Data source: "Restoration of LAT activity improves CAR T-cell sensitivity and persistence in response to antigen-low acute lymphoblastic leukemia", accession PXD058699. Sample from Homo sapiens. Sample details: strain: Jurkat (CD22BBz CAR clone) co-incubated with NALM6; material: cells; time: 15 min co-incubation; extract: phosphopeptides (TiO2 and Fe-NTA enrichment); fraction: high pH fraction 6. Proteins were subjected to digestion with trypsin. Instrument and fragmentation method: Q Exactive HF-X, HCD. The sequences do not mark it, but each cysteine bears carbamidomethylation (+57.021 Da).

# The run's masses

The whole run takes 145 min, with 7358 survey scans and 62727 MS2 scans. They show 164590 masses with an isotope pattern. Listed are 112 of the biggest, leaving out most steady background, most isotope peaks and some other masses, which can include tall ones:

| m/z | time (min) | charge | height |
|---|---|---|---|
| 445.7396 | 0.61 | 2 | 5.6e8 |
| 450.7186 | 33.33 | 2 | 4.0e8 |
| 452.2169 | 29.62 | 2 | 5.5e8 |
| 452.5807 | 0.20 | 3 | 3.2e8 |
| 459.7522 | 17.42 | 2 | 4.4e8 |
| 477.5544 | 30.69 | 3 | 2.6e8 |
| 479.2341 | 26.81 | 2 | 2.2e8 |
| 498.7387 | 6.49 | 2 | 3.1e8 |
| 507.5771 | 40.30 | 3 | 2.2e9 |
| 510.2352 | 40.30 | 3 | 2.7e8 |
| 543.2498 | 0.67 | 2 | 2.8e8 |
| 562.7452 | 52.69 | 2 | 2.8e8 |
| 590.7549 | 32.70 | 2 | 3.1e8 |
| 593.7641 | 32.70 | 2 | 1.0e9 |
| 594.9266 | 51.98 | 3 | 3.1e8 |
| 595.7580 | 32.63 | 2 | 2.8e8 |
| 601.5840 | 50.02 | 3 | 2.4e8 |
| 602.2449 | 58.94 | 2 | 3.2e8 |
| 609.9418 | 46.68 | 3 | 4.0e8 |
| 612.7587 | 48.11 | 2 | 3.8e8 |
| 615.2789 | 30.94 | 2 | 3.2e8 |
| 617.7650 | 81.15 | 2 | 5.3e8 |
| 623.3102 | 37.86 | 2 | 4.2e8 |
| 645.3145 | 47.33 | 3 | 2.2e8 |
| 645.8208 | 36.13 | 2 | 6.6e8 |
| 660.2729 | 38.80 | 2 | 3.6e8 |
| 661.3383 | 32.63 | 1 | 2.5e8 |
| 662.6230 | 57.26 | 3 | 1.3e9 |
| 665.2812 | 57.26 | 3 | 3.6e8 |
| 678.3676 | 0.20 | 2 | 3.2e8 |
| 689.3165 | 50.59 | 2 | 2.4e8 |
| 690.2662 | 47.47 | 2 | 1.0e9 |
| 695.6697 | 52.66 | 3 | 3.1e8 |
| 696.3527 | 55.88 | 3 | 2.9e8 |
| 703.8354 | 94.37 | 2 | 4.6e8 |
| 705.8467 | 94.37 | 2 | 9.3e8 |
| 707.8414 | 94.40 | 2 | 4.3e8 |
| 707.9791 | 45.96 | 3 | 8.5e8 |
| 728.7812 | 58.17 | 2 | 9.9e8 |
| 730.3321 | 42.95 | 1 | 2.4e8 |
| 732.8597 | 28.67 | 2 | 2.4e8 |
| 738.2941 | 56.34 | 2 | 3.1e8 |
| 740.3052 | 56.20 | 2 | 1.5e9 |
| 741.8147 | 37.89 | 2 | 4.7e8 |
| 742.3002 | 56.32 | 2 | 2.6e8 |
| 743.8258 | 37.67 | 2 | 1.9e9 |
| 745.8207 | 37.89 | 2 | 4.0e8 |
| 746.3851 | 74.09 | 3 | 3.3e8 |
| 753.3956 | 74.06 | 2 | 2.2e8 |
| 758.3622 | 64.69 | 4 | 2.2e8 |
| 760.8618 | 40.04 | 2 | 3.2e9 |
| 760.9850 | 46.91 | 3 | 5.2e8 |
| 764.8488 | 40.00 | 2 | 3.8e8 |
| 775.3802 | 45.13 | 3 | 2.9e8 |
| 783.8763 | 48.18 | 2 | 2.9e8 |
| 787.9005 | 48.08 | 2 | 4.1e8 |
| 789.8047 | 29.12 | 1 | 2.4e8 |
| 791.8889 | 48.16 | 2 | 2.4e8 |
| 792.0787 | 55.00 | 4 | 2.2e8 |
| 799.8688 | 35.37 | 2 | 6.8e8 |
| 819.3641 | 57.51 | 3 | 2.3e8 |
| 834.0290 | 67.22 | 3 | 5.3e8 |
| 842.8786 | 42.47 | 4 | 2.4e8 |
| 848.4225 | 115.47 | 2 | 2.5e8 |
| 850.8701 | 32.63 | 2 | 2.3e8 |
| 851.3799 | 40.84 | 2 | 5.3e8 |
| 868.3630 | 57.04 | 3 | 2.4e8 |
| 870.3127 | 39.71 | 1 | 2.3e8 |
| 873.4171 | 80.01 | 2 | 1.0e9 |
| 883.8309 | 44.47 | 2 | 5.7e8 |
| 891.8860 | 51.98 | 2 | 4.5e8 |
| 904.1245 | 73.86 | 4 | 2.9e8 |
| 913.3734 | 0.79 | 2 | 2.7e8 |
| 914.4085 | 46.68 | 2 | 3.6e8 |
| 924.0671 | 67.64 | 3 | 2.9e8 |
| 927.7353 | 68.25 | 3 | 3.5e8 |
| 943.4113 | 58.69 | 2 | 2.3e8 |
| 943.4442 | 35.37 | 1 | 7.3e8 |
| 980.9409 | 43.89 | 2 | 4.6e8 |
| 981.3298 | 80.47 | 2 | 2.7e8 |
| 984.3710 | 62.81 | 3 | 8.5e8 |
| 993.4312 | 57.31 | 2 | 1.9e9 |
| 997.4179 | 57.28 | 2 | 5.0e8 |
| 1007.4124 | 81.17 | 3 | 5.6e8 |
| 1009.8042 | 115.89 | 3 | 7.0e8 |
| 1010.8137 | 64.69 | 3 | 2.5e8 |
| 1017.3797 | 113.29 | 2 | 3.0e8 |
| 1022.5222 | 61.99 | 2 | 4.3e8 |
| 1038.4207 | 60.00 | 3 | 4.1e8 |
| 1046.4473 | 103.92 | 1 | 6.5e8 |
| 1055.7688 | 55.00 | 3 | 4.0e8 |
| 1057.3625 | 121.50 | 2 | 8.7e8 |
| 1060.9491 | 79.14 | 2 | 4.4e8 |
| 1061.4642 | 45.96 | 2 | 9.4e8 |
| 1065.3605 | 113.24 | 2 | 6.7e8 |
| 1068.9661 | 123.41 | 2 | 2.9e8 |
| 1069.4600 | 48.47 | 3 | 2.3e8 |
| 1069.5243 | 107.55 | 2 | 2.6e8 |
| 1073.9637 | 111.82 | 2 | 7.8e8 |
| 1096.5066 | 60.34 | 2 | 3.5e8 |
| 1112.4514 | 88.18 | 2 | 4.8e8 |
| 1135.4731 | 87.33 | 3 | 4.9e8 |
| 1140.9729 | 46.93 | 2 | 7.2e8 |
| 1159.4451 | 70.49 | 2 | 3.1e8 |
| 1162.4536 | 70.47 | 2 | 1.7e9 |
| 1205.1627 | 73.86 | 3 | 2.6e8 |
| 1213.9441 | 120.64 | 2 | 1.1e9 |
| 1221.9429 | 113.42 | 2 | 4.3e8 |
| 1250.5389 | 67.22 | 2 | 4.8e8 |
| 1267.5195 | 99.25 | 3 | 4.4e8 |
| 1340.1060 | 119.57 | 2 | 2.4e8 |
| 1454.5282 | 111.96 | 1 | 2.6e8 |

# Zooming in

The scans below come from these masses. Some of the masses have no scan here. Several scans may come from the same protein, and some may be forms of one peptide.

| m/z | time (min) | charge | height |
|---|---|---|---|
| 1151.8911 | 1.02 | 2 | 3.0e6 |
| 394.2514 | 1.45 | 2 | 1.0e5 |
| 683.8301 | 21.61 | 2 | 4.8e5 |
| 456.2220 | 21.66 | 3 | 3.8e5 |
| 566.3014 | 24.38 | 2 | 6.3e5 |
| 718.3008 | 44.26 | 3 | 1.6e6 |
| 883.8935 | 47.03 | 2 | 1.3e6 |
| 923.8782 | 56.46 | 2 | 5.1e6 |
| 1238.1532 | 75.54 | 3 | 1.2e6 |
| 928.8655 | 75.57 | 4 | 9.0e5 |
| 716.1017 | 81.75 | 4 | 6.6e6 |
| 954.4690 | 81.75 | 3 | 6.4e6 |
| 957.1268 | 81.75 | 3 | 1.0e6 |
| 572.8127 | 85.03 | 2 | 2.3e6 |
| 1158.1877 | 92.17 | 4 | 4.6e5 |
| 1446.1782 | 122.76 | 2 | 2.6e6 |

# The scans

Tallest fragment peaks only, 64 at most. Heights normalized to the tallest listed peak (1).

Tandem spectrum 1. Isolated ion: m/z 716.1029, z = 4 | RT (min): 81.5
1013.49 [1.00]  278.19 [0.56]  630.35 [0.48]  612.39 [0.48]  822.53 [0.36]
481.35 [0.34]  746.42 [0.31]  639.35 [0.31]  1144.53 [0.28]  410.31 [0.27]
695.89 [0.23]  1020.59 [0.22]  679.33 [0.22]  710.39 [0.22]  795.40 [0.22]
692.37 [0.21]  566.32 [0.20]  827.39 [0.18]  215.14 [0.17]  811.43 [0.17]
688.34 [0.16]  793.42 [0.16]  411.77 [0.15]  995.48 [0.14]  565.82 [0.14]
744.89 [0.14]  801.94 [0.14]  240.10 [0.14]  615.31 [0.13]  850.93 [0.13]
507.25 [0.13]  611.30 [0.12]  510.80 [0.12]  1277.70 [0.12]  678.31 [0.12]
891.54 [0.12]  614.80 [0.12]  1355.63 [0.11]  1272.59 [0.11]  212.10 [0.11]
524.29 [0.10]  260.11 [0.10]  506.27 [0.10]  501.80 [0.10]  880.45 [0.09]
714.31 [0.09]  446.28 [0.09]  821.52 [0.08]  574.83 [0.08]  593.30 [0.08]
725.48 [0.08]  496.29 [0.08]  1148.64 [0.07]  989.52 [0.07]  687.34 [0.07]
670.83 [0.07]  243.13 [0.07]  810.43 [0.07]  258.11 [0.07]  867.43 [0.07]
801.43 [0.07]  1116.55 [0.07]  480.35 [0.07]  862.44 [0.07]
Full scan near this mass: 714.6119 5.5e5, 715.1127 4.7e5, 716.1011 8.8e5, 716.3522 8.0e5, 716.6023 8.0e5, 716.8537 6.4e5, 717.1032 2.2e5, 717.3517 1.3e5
Ion assignments: 278.19 y2 +PR[+6.0201], 410.31 y3 +K[+4.0251], 481.35 y4 +A, 612.39 y5 +M, 725.48 y6 +I, 822.53 y7 +P, 411.77 y7++, 989.52 y8 +S[+79.9663], 688.34 y11++ +EQE, 744.89 y12++ +I, 795.40 y13++ +T, 524.29 b5, 710.39 b7 +SV, 811.43 b8 +T, 1013.49 b10 +SD, 507.25 b10++, 1144.53 b11 +M, 1272.59 b12 +Q, 891.54 y8-H3PO4, 446.28 y8-H3PO4++, 1020.59 y9-H3PO4, 510.80 y9-H3PO4++, 1148.64 y10-H3PO4, 574.83 y10-H3PO4++, 614.80 y10-H2O++, 615.31 y10-NH3++, 1277.70 y11-H3PO4, 639.35 y11-H3PO4++, 679.33 y11-H2O++, 695.89 y12-H3PO4++, 746.42 y13-H3PO4++, 850.93 y14-NH3++, 506.27 b5-H2O, 593.30 b6-H2O, 692.37 b7-H2O, 793.42 b8-H2O, 880.45 b9-H2O, 995.48 b10-H2O, 1355.63 b13-H2O, 678.31 b13-H2O++, 496.29 a5, 215.14 TI internal, 240.10 EQ-H2O internal, 243.13 IE internal, 258.11 EQ internal, 260.11 MQ internal
Assignment: SVISHSVTSDMQTIEQES[+79.9663]PIMAK[+4.0251]PR[+6.0201]
Certainty: 99%
Also possible: none close
Source protein: ADP-ribosylation factor GTPase-activating protein 3 (ARFGAP3, Q9NP61)

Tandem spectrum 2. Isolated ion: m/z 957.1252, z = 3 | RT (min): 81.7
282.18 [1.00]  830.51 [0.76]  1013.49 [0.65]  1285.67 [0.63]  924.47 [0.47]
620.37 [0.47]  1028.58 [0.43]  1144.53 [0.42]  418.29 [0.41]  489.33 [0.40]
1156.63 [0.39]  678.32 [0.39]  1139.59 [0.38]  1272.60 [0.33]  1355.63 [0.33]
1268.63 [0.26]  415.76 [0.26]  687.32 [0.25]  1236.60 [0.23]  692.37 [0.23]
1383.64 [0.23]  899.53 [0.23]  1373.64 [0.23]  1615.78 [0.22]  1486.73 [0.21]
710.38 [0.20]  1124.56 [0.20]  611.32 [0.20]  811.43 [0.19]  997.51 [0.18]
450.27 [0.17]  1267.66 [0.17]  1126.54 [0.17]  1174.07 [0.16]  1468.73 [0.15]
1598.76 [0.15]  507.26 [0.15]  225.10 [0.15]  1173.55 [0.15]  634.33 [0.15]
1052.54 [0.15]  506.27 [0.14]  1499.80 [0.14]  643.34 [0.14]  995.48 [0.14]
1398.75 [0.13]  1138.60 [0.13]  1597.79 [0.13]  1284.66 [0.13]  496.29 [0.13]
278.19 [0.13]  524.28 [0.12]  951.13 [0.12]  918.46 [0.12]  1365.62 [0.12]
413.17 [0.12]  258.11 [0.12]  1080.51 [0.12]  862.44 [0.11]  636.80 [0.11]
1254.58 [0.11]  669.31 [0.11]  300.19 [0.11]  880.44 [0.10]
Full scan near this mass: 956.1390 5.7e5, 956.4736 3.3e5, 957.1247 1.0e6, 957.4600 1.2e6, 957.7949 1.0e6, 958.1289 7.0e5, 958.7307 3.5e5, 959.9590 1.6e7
Ion assignments: 995.48 y8, 300.19 b3 +SVI, 524.28 b5 +SH, 611.32 b6 +S, 710.38 b7 +V, 811.43 b8 +T, 1013.49 b10 +SD, 507.26 b10++, 1144.53 b11 +M, 1272.60 b12 +Q, 636.80 b12++, 1373.64 b13 +T, 687.32 b13++, 1486.73 b14 +I, 1615.78 b15 +E, 282.18 b3-H2O, 506.27 b5-H2O, 692.37 b7-H2O, 880.44 b9-H2O, 1126.54 b11-H2O, 1254.58 b12-H2O, 1355.63 b13-H2O, 678.32 b13-H2O++, 1468.73 b14-H2O, 1598.76 b15-NH3, 496.29 a5, 225.10 SH internal, 258.11 EQ internal
Assignment: SVISHSVTSDMQTIEQES[+79.9663]PIM[+15.9949]AKPR via the M+2 peak
Certainty: 90%
Also possible: none close
Source protein: ADP-ribosylation factor GTPase-activating protein 3 (ARFGAP3, Q9NP61)

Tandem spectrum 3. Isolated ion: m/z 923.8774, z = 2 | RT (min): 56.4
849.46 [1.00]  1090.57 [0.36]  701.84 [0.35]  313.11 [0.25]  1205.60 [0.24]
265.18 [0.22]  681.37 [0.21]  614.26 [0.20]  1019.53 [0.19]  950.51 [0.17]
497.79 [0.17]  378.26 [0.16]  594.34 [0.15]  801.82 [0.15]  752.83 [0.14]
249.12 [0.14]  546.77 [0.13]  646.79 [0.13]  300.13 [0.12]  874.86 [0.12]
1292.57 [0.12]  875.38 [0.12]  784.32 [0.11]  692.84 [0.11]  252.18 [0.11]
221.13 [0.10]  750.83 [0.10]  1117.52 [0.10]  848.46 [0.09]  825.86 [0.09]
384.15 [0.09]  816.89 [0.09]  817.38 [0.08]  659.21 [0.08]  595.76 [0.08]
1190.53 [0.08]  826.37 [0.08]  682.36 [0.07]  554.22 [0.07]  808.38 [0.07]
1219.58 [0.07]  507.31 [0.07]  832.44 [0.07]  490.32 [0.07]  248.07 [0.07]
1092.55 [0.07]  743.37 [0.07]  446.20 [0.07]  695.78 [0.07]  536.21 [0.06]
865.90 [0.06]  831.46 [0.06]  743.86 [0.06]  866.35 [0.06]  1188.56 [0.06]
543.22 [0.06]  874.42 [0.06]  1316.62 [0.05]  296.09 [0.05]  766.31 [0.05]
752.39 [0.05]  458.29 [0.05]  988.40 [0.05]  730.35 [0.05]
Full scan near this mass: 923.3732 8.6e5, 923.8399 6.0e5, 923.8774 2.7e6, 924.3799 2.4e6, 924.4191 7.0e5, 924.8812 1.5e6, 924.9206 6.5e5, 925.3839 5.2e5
Ion assignments: 265.18 y2 +NK[+4.0251], 378.26 y3 +L, 507.31 y4 +E, 594.34 y5 +S, 681.37 y6 +S, 849.46 y8 +PA, 950.51 y9 +T, 1117.52 y10 +S[+79.9663], 1188.56 y11 +A, 249.12 b2 +FT, 659.21 b5 +S[+79.9663]QD, 831.46 y8-H2O, 832.44 y8-NH3, 1019.53 y10-H3PO4, 1090.57 y11-H3PO4, 1205.60 y12-H3PO4, 750.83 y14-H3PO4++, 446.20 b4-H3PO4, 221.13 a2
Assignment: FTS[+79.9663]QDAS[+79.9663]TPASSELNK[+4.0251]
Certainty: 95%
Also possible: none close
Source protein: Claspin (CLSPN, Q9HAW4)

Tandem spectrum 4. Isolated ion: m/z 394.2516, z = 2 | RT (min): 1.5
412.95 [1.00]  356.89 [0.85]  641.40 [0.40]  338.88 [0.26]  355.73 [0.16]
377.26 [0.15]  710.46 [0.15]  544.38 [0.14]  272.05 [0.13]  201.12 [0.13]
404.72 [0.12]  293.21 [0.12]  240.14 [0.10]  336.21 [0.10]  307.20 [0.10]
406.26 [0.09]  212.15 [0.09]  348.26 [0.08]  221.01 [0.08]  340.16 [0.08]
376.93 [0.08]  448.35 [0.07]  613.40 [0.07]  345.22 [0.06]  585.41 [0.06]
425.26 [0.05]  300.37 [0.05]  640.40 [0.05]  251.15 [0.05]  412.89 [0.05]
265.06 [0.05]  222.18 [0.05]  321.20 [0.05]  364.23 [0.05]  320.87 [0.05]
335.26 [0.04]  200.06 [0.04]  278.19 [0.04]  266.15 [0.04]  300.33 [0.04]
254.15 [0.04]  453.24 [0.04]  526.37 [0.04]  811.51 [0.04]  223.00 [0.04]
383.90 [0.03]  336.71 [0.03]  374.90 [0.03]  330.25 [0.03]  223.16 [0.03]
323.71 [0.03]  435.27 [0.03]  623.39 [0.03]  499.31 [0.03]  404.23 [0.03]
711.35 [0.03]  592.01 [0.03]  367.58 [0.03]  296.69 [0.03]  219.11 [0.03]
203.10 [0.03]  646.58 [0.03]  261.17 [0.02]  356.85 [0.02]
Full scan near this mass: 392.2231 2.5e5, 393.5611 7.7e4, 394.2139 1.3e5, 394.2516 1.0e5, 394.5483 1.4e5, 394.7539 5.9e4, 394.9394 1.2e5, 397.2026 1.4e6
Ion assignments: no assignments
Assignment: no peptide assigned

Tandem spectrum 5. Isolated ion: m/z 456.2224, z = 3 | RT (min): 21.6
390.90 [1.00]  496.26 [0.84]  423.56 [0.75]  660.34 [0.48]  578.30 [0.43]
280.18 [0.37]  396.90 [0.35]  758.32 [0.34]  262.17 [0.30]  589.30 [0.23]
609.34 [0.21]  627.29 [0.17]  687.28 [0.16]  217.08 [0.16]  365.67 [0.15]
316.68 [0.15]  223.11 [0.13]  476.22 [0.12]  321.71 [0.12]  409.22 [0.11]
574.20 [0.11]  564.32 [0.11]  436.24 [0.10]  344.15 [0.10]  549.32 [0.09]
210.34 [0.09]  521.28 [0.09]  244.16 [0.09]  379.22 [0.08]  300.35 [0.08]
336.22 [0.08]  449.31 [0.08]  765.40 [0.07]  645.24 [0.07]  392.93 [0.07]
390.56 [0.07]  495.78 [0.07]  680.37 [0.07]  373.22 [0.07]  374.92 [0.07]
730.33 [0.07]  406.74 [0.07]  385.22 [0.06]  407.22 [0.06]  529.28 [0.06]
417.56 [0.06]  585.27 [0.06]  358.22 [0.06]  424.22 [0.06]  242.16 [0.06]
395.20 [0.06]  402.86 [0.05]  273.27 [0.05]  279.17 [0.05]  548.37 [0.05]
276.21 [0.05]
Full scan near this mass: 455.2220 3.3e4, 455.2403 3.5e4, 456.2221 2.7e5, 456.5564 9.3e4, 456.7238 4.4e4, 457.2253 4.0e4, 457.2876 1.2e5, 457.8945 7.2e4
Ion assignments: 280.18 y2 +EK[+4.0251], 409.22 y3 +E, 496.26 y4 +S, 609.34 y5 +I, 680.37 y6 +A, 627.29 y10++, 687.28 b5, 344.15 b5++, 758.32 b6 +A, 262.17 y2-H2O, 578.30 y10-H3PO4++, 589.30 b5-H3PO4, 660.34 b6-H3PO4, 423.56 prec-H3PO4+++, 217.08 SE internal, 574.20 DR[+6.0201]T[+79.9663]D internal
Assignment: IDR[+6.0201]T[+79.9663]DAISEEK[+4.0251]
Certainty: 99%
Also possible: none close
Source protein: Small COPII coat GTPase SAR1A (SAR1A, Q9NR31)

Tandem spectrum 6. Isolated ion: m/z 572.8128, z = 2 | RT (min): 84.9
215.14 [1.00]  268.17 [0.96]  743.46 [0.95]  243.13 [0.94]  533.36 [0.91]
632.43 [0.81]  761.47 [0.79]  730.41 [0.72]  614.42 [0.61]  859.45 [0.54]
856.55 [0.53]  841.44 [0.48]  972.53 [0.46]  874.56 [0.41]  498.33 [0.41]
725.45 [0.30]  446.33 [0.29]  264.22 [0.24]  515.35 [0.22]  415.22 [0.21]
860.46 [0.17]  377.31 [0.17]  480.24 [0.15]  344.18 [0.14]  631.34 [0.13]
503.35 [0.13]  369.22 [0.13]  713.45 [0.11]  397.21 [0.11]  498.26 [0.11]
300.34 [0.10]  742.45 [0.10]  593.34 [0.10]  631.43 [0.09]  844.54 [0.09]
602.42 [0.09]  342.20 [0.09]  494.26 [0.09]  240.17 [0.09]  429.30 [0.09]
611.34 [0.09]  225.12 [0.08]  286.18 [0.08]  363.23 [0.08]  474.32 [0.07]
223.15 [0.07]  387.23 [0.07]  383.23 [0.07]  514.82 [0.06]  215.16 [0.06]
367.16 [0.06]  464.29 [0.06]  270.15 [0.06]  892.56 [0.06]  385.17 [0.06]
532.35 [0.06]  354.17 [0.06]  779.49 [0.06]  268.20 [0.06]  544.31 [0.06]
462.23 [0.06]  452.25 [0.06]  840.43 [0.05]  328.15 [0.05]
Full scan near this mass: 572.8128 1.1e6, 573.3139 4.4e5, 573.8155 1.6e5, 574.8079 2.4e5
Ion assignments: 264.22 y2 +IK[+4.0251], 377.31 y3 +I, 544.31 y4 +S[+79.9663], 631.34 y5 +S, 730.41 y6 +V, 859.45 y7 +E, 972.53 y8 +L, 286.18 b3 +ATL, 415.22 b4 +E, 446.33 y4-H3PO4, 533.36 y5-H3PO4, 632.43 y6-H3PO4, 761.47 y7-H3PO4, 841.44 y7-H2O, 874.56 y8-H3PO4, 268.17 b3-H2O, 397.21 b4-H2O, 387.23 a4, 215.14 TL internal, 225.12 LE-H2O internal, 243.13 LE internal, 342.20 LEV internal, 344.18 TLE internal
Assignment: ATLEVSS[+79.9663]IIK[+4.0251]
Certainty: 95%
Also possible: none close
Source protein: ADP-ribosylation factor GTPase-activating protein 3 (ARFGAP3, Q9NP61)

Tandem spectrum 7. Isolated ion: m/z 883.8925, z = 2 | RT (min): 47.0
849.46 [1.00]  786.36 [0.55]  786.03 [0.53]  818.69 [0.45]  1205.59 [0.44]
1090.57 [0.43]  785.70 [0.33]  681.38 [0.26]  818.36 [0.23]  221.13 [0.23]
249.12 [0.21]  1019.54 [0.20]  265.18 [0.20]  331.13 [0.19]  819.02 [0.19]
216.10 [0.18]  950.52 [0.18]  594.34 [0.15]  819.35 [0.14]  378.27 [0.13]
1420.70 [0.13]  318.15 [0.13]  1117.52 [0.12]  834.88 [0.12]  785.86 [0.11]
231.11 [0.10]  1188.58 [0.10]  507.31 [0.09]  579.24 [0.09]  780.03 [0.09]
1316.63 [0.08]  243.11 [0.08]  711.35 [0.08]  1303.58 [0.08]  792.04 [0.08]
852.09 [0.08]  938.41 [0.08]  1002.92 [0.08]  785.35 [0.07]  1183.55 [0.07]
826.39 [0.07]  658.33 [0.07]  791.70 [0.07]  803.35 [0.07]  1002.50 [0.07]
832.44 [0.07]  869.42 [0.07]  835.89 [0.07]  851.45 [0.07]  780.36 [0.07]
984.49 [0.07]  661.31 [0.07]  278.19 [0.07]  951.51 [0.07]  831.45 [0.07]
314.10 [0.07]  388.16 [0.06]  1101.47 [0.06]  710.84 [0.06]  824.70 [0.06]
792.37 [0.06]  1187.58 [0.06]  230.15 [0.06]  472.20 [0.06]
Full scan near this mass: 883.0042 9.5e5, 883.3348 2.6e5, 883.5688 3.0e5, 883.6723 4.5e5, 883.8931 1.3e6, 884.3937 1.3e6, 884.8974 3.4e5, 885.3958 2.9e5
Relative to scan 3, the neutral mass is about 79.97 Da lighter. The peaks in common include that scan's y2, y3, y4, y5, y6, y8, y9 and y10. Shifted by that mass: scan 3's b5 to 579.24.
Ion assignments: 265.18 y2 +NK[+4.0251], 378.27 y3 +L, 507.31 y4 +E, 594.34 y5 +S, 681.38 y6 +S, 849.46 y8 +PA, 950.52 y9 +T, 1117.52 y10 +S[+79.9663], 1303.58 y12 +DA, 249.12 b2 +FT, 579.24 b5 +SQD, 831.45 y8-H2O, 832.44 y8-NH3, 1019.54 y10-H3PO4, 1090.57 y11-H3PO4, 1205.59 y12-H3PO4, 1420.70 y14-H3PO4, 710.84 y14-H3PO4++, 231.11 b2-H2O, 318.15 b3-H2O, 221.13 a2, 216.10 SQ internal, 331.13 SQD internal, 472.20 PASSE internal
Assignment: FTSQDAS[+79.9663]TPASSELNK[+4.0251]
Certainty: 95%
Also possible: FTSQDAST[+79.9663]PASSELNK[+4.0251], 5%
The site of the modification is ambiguous.
Source protein: Claspin (CLSPN, Q9HAW4)

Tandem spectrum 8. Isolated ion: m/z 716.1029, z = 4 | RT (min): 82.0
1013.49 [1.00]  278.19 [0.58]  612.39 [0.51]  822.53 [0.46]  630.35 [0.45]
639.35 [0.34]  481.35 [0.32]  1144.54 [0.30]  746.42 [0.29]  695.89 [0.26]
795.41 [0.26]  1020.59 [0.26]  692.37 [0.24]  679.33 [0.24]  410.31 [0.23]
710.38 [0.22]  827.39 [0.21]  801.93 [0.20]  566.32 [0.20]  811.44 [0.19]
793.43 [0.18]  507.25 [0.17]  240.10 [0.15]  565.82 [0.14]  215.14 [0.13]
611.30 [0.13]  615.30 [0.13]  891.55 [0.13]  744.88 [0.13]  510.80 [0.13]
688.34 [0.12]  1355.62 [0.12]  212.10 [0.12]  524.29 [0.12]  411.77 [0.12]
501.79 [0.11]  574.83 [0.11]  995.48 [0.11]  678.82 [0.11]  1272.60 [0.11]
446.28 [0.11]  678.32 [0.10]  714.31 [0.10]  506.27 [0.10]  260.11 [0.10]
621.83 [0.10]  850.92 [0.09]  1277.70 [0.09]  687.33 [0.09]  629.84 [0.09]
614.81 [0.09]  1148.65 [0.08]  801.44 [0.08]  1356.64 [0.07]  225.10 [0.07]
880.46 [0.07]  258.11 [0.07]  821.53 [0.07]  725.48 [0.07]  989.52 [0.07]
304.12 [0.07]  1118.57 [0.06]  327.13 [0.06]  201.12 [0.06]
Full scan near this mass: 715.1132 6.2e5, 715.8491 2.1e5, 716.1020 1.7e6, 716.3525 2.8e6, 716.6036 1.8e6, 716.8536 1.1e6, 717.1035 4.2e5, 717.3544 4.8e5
Same precursor as scan 1 and at about the same time. Recurring here: that scan's y5, y6, y7, y7++, y8, y11++, y12++ and y13++.
Ion assignments: 278.19 y2 +PR[+6.0201], 410.31 y3 +K[+4.0251], 481.35 y4 +A, 612.39 y5 +M, 725.48 y6 +I, 822.53 y7 +P, 411.77 y7++, 989.52 y8 +S[+79.9663], 1118.57 y9 +E, 688.34 y11++ +EQ, 744.88 y12++ +I, 795.41 y13++ +T, 524.29 b5, 710.38 b7 +SV, 811.44 b8 +T, 1013.49 b10 +SD, 507.25 b10++, 1144.54 b11 +M, 1272.60 b12 +Q, 687.33 b13++ +T, 891.55 y8-H3PO4, 446.28 y8-H3PO4++, 1020.59 y9-H3PO4, 510.80 y9-H3PO4++, 1148.65 y10-H3PO4, 574.83 y10-H3PO4++, 614.81 y10-H2O++, 615.30 y10-NH3++, 1277.70 y11-H3PO4, 639.35 y11-H3PO4++, 679.33 y11-H2O++, 695.89 y12-H3PO4++, 746.42 y13-H3PO4++, 850.92 y14-NH3++, 506.27 b5-H2O, 692.37 b7-H2O, 793.43 b8-H2O, 880.46 b9-H2O, 995.48 b10-H2O, 1355.62 b13-H2O, 678.32 b13-H2O++, 201.12 IS internal, 215.14 TI internal, 225.10 SH internal, 240.10 EQ-H2O internal, 258.11 EQ internal, 260.11 MQ internal, 304.12 TSD internal, 678.82 b13-H2O++ isotope
Assignment: SVISHSVTSDMQTIEQES[+79.9663]PIMAK[+4.0251]PR[+6.0201]
Certainty: 99%
Also possible: none close
Source protein: ADP-ribosylation factor GTPase-activating protein 3 (ARFGAP3, Q9NP61)

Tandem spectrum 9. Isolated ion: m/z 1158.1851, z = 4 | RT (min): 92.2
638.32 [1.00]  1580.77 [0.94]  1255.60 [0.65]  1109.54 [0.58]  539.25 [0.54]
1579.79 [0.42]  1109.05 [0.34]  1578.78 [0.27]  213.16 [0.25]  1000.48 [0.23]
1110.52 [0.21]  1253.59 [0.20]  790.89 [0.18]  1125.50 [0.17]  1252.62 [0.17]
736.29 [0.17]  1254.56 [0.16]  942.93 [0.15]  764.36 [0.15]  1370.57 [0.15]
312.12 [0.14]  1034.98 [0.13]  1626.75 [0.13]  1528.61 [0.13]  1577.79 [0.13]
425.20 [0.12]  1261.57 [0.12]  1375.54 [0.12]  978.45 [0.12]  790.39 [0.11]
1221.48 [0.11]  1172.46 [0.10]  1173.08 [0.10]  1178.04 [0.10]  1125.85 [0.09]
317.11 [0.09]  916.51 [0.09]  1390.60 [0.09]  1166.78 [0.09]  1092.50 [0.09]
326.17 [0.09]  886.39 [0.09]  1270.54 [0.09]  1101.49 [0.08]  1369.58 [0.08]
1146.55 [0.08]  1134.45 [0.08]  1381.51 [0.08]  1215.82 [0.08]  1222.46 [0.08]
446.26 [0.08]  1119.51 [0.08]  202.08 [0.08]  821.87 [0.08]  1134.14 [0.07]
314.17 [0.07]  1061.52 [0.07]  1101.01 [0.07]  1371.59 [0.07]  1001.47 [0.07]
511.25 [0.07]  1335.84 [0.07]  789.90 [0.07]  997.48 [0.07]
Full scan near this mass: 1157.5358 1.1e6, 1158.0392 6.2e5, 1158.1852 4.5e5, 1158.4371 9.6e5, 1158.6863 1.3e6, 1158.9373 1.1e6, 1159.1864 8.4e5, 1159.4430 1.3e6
Ion assignments: 916.51 y7, 1146.55 y9 +DD, 1261.57 y10 +D, 764.36 y12++ +HE, 821.87 y13++ +D, 886.39 y14++ +E, 942.93 y15++ +L, 978.45 y16++ +A, 1034.98 y17++ +L, 1092.50 y18++ +D, 1178.04 y20++ +GN, 213.16 b2 +LV, 511.25 b5-H3PO4
Assignment: LVS[+79.9663]NDNEFDSDEDEHS[+79.9663]DS[+79.9663]GNDLALEDHEDDDEEELLKR
Certainty: 25%
Also possible: LVS[+79.9663]NDNEFDS[+79.9663]DEDEHS[+79.9663]DSGNDLALEDHEDDDEEELLKR, 25%; LVS[+79.9663]NDNEFDS[+79.9663]DEDEHSDS[+79.9663]GNDLALEDHEDDDEEELLKR, 25%; LVSNDNEFDS[+79.9663]DEDEHS[+79.9663]DS[+79.9663]GNDLALEDHEDDDEEELLKR, 10%
The site of the modification is ambiguous.
Source protein: Claspin (CLSPN, Q9HAW4)

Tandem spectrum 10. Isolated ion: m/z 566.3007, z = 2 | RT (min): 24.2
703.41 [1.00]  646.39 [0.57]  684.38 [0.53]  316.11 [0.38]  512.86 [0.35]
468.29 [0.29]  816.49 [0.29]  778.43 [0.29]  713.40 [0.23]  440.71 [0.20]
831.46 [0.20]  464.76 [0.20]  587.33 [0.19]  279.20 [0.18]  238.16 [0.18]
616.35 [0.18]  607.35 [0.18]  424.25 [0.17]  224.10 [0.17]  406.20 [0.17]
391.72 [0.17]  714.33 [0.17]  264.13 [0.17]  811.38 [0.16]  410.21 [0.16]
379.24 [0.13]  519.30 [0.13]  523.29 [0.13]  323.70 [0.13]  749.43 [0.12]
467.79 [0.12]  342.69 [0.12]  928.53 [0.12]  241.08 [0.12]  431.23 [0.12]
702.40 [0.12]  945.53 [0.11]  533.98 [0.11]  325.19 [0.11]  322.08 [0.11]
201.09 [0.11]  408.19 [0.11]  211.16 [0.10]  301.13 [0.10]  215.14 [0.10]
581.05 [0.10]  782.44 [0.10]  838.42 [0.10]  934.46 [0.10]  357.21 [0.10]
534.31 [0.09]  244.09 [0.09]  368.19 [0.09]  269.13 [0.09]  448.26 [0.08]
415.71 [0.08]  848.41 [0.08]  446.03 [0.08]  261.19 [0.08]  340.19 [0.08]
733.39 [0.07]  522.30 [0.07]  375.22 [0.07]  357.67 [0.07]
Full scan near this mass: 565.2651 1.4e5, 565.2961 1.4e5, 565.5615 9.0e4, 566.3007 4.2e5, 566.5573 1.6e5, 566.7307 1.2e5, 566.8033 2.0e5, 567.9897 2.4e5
Ion assignments: 279.20 y2 +QK[+4.0251], 646.39 y6, 323.70 y6++, 703.41 y7 +G, 816.49 y8 +L, 945.53 y9 +E, 316.11 b3 +GEE, 261.19 y2-H2O, 464.76 y9-NH3++, 269.13 PGN internal, 325.19 LGPG internal, 368.19 PGNV internal
Assignment: GEELGPGNVQK[+4.0251]
Certainty: 99%
Also possible: none close
Source protein: Mitochondrial carrier homolog 2 (MTCH2, Q9Y6C9)

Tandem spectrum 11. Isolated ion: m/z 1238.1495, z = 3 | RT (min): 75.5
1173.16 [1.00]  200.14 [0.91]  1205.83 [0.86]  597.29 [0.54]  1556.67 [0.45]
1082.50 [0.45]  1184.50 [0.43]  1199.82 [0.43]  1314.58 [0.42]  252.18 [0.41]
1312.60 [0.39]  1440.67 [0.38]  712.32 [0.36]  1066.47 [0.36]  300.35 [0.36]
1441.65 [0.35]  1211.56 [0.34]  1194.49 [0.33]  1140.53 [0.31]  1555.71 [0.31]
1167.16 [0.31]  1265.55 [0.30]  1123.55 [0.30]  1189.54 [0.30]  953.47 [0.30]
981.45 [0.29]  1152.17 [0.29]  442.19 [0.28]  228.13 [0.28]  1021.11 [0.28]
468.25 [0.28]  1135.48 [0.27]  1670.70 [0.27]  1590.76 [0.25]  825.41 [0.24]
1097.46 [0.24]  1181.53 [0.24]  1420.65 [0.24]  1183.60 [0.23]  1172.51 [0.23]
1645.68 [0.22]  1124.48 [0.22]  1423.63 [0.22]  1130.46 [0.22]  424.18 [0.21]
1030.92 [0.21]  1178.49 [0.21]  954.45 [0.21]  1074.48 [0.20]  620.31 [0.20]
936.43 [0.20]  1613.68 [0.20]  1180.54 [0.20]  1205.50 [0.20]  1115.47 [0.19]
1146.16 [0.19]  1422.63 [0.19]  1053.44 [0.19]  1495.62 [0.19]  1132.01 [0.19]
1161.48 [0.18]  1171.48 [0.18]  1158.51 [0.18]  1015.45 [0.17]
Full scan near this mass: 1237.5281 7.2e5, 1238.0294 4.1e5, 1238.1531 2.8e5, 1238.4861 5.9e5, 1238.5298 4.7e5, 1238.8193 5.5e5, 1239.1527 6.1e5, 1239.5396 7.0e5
Ion assignments: 252.18 y2 +AR[+6.0201], 468.25 y4 +SE, 597.29 y5 +E, 712.32 y6 +D, 825.41 y7 +L, 953.47 y8 +Q, 1082.50 y9 +E, 1211.56 y10 +E, 1312.60 y11 +T, 1440.67 y12 +Q, 1670.70 y14 +DD, 228.13 b2 +NI, 1645.68 b13, 1423.63 y12-NH3, 1066.47 y18-H3PO4++, 200.14 a2, 1205.50 prec-H3PO4+++
Assignment: NIDDAS[+79.9663]QM[+15.9949]DLFHR[+6.0201]DS[+79.9663]DDDQTEEQLDESEAR[+6.0201]
Certainty: 99%
Also possible: none close
Source protein: Claspin (CLSPN, Q9HAW4)

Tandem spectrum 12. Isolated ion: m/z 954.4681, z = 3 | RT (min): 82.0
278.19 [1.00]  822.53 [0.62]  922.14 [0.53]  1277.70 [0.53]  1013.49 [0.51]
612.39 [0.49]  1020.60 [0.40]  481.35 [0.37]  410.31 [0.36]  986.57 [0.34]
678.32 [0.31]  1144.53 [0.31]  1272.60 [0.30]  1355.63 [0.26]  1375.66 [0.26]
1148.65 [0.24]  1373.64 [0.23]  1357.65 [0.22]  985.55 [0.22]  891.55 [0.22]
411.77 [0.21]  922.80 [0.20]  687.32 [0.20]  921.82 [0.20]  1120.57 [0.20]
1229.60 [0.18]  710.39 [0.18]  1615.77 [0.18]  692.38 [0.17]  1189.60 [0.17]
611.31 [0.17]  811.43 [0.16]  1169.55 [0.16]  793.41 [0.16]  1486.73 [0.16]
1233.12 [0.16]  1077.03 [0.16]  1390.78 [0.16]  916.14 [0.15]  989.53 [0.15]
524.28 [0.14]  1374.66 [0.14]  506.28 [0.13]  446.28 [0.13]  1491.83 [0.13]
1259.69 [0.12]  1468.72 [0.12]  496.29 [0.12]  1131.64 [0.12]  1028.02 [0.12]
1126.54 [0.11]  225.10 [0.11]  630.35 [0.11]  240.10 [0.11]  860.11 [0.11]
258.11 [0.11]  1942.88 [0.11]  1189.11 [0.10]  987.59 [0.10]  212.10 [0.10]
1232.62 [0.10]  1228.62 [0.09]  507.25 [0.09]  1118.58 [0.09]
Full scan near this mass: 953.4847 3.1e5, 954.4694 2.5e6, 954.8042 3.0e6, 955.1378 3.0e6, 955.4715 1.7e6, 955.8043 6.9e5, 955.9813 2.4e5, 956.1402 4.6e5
The same neutral mass as scan 1, at another charge and at about the same time. The peaks in common include that scan's b12, y2, y3, y4, y5, y7, y7++ and y8.
Ion assignments: 278.19 y2 +PR[+6.0201], 410.31 y3 +K[+4.0251], 481.35 y4 +A, 612.39 y5 +M, 822.53 y7 +PI, 411.77 y7++, 989.53 y8 +S[+79.9663], 1118.58 y9 +E, 1375.66 y11 +EQ, 1169.55 y20++, 524.28 b5, 710.39 b7 +SV, 811.43 b8 +T, 1013.49 b10 +SD, 507.25 b10++, 1144.53 b11 +M, 1272.60 b12 +Q, 1373.64 b13 +T, 687.32 b13++, 1486.73 b14 +I, 1615.77 b15 +E, 891.55 y8-H3PO4, 446.28 y8-H3PO4++, 1020.60 y9-H3PO4, 1148.65 y10-H3PO4, 1228.62 y10-H2O, 1229.60 y10-NH3, 1277.70 y11-H3PO4, 1357.65 y11-H2O, 1390.78 y12-H3PO4, 1491.83 y13-H3PO4, 1120.57 y20-H3PO4++, 1189.11 y21-H3PO4++, 1232.62 y22-H3PO4++, 506.28 b5-H2O, 692.38 b7-H2O, 793.41 b8-H2O, 1355.63 b13-H2O, 678.32 b13-H2O++, 1468.72 b14-H2O, 496.29 a5, 921.82 prec-H3PO4+++, 225.10 SH internal, 240.10 EQ-H2O internal, 258.11 EQ internal, 922.14 prec-H3PO4+++ isotope, 1233.12 y22-H3PO4++ isotope
Assignment: SVISHSVTSDMQTIEQES[+79.9663]PIMAK[+4.0251]PR[+6.0201]
Certainty: 99%
Also possible: none close
Source protein: ADP-ribosylation factor GTPase-activating protein 3 (ARFGAP3, Q9NP61)

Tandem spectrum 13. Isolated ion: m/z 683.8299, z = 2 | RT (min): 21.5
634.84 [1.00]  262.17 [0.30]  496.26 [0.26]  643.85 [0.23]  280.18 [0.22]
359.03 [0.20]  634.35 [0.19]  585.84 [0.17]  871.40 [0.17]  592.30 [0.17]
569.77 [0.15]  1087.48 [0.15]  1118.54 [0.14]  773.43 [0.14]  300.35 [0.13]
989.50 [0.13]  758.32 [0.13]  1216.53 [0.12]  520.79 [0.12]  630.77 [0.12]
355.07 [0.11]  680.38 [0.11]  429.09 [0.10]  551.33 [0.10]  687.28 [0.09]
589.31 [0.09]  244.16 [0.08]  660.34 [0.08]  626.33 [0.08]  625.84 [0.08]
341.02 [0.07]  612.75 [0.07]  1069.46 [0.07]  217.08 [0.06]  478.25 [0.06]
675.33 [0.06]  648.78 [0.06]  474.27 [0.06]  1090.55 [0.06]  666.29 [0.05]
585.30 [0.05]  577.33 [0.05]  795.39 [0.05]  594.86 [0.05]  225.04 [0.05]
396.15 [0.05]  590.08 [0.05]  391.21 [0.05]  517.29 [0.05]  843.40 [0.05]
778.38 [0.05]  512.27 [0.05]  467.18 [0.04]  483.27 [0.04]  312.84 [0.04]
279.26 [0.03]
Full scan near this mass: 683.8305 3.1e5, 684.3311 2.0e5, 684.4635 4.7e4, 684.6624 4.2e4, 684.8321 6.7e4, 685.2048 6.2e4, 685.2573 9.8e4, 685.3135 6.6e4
The same neutral mass as scan 5, at another charge and at about the same time. Recurring here: scan 5's b5, b6, y2, y4 and y6.
Ion assignments: 280.18 y2 +EK[+4.0251], 496.26 y4 +SE, 680.38 y6 +AI, 569.77 y9++ +R[+6.0201]T[+79.9663]D, 687.28 b5, 758.32 b6 +A, 871.40 b7 +I, 1087.48 b9 +SE, 262.17 y2-H2O, 391.21 y3-H2O, 478.25 y4-H2O, 778.38 y7-NH3, 520.79 y9-H3PO4++, 474.27 b4-H3PO4, 589.31 b5-H3PO4, 660.34 b6-H3PO4, 773.43 b7-H3PO4, 989.50 b9-H3PO4, 1069.46 b9-H2O, 1118.54 b10-H3PO4, 634.84 prec-H3PO4++, 217.08 SE internal
Assignment: IDR[+6.0201]T[+79.9663]DAISEEK[+4.0251]
Certainty: 99%
Also possible: none close
Source protein: Small COPII coat GTPase SAR1A (SAR1A, Q9NR31)

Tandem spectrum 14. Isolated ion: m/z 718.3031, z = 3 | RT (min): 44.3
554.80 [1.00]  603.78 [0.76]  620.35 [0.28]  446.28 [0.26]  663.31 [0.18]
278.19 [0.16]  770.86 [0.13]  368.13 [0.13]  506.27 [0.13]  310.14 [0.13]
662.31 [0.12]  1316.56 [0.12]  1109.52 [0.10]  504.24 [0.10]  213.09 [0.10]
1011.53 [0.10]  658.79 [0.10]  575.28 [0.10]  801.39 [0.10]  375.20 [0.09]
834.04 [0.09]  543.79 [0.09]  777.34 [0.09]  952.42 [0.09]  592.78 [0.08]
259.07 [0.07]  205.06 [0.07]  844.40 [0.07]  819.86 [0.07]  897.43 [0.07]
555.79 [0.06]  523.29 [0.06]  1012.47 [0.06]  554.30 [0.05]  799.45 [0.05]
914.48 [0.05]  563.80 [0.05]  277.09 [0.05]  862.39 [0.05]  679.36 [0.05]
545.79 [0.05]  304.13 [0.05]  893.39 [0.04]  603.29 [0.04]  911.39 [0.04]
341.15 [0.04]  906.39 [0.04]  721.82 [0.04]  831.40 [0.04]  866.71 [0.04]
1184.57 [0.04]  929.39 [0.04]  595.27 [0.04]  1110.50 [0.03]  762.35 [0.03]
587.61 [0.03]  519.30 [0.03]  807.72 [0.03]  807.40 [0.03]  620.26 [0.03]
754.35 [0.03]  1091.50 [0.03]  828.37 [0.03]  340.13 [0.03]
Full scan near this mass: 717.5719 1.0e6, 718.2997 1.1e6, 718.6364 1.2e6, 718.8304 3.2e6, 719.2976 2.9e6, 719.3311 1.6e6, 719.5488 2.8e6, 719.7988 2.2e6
Ion assignments: 754.35 y7, 819.86 y14++, 893.39 y15++ +F, 205.06 b2 +M[+15.9949]G, 368.13 b3 +Y, 952.42 y9-H3PO4, 770.86 y14-H3PO4++, 844.40 y15-H3PO4++, 304.13 b3-CH4SO, 340.13 a3
Assignment: M[+15.9949]GYFPTEEK[+4.0251]S[+79.9663]ETDENSGK[+4.0251]
Certainty: 70%
Also possible: M[+15.9949]GYFPTEEK[+4.0251]SETDENS[+79.9663]GK[+4.0251], 5%; M[+15.9949]GYFPT[+79.9663]EEK[+4.0251]SETDENSGK[+4.0251], 5%; M[+15.9949]GYFPTEEK[+4.0251]SET[+79.9663]DENSGK[+4.0251], 5%
The site of the modification is ambiguous.
Source protein: Claspin (CLSPN, Q9HAW4)

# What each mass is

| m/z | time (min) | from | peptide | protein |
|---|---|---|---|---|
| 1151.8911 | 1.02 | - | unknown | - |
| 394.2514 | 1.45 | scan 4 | unknown | - |
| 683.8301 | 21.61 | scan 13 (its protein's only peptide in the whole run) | IDR[+6.0201]T[+79.9663]DAISEEK[+4.0251] | SAR1A (rests on one peptide) |
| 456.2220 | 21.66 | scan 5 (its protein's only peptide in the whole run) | IDR[+6.0201]T[+79.9663]DAISEEK[+4.0251] | SAR1A (rests on one peptide) |
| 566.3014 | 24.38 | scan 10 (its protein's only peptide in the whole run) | GEELGPGNVQK[+4.0251] | MTCH2 (rests on one peptide) |
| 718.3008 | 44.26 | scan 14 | M[+15.9949]GYFPTEEK[+4.0251]S[+79.9663]ETDENSGK[+4.0251] (site uncertain) | CLSPN |
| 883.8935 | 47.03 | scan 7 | FTSQDAS[+79.9663]TPASSELNK[+4.0251] (site uncertain) | CLSPN |
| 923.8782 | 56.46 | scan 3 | FTS[+79.9663]QDAS[+79.9663]TPASSELNK[+4.0251] | CLSPN |
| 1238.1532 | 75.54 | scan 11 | NIDDAS[+79.9663]QM[+15.9949]DLFHR[+6.0201]DS[+79.9663]DDDQTEEQLDESEAR[+6.0201] | CLSPN |
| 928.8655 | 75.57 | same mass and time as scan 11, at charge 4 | NIDDAS[+79.9663]QM[+15.9949]DLFHR[+6.0201]DS[+79.9663]DDDQTEEQLDESEAR[+6.0201] | CLSPN |
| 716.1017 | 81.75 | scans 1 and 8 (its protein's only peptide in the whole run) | SVISHSVTSDMQTIEQES[+79.9663]PIMAK[+4.0251]PR[+6.0201] | ARFGAP3 (rests on one peptide) |
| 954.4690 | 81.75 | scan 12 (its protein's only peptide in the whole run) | SVISHSVTSDMQTIEQES[+79.9663]PIMAK[+4.0251]PR[+6.0201] | ARFGAP3 (rests on one peptide) |
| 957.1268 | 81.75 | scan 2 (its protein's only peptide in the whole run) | SVISHSVTSDMQTIEQES[+79.9663]PIM[+15.9949]AKPR via the M+2 peak | ARFGAP3 (rests on one peptide) |
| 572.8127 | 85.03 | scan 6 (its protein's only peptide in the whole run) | ATLEVSS[+79.9663]IIK[+4.0251] | ARFGAP3 (rests on one peptide) |
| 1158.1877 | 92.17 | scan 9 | LVS[+79.9663]NDNEFDSDEDEHS[+79.9663]DS[+79.9663]GNDLALEDHEDDDEEELLKR (site uncertain) | CLSPN |
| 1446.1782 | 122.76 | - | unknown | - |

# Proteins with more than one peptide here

- Scans 1, 2, 6, 8 and 12: 2 peptides of ADP-ribosylation factor GTPase-activating protein 3 (ARFGAP3, Q9NP61). These scans cover residues 206-215 and 314-338 of its 516 residues.
- Scans 3, 7, 9, 11 and 14: 4 peptides of Claspin (CLSPN, Q9HAW4). These scans cover residues 735-752, 948-963, 1003-1040 and 1142-1171 of its 1339 residues.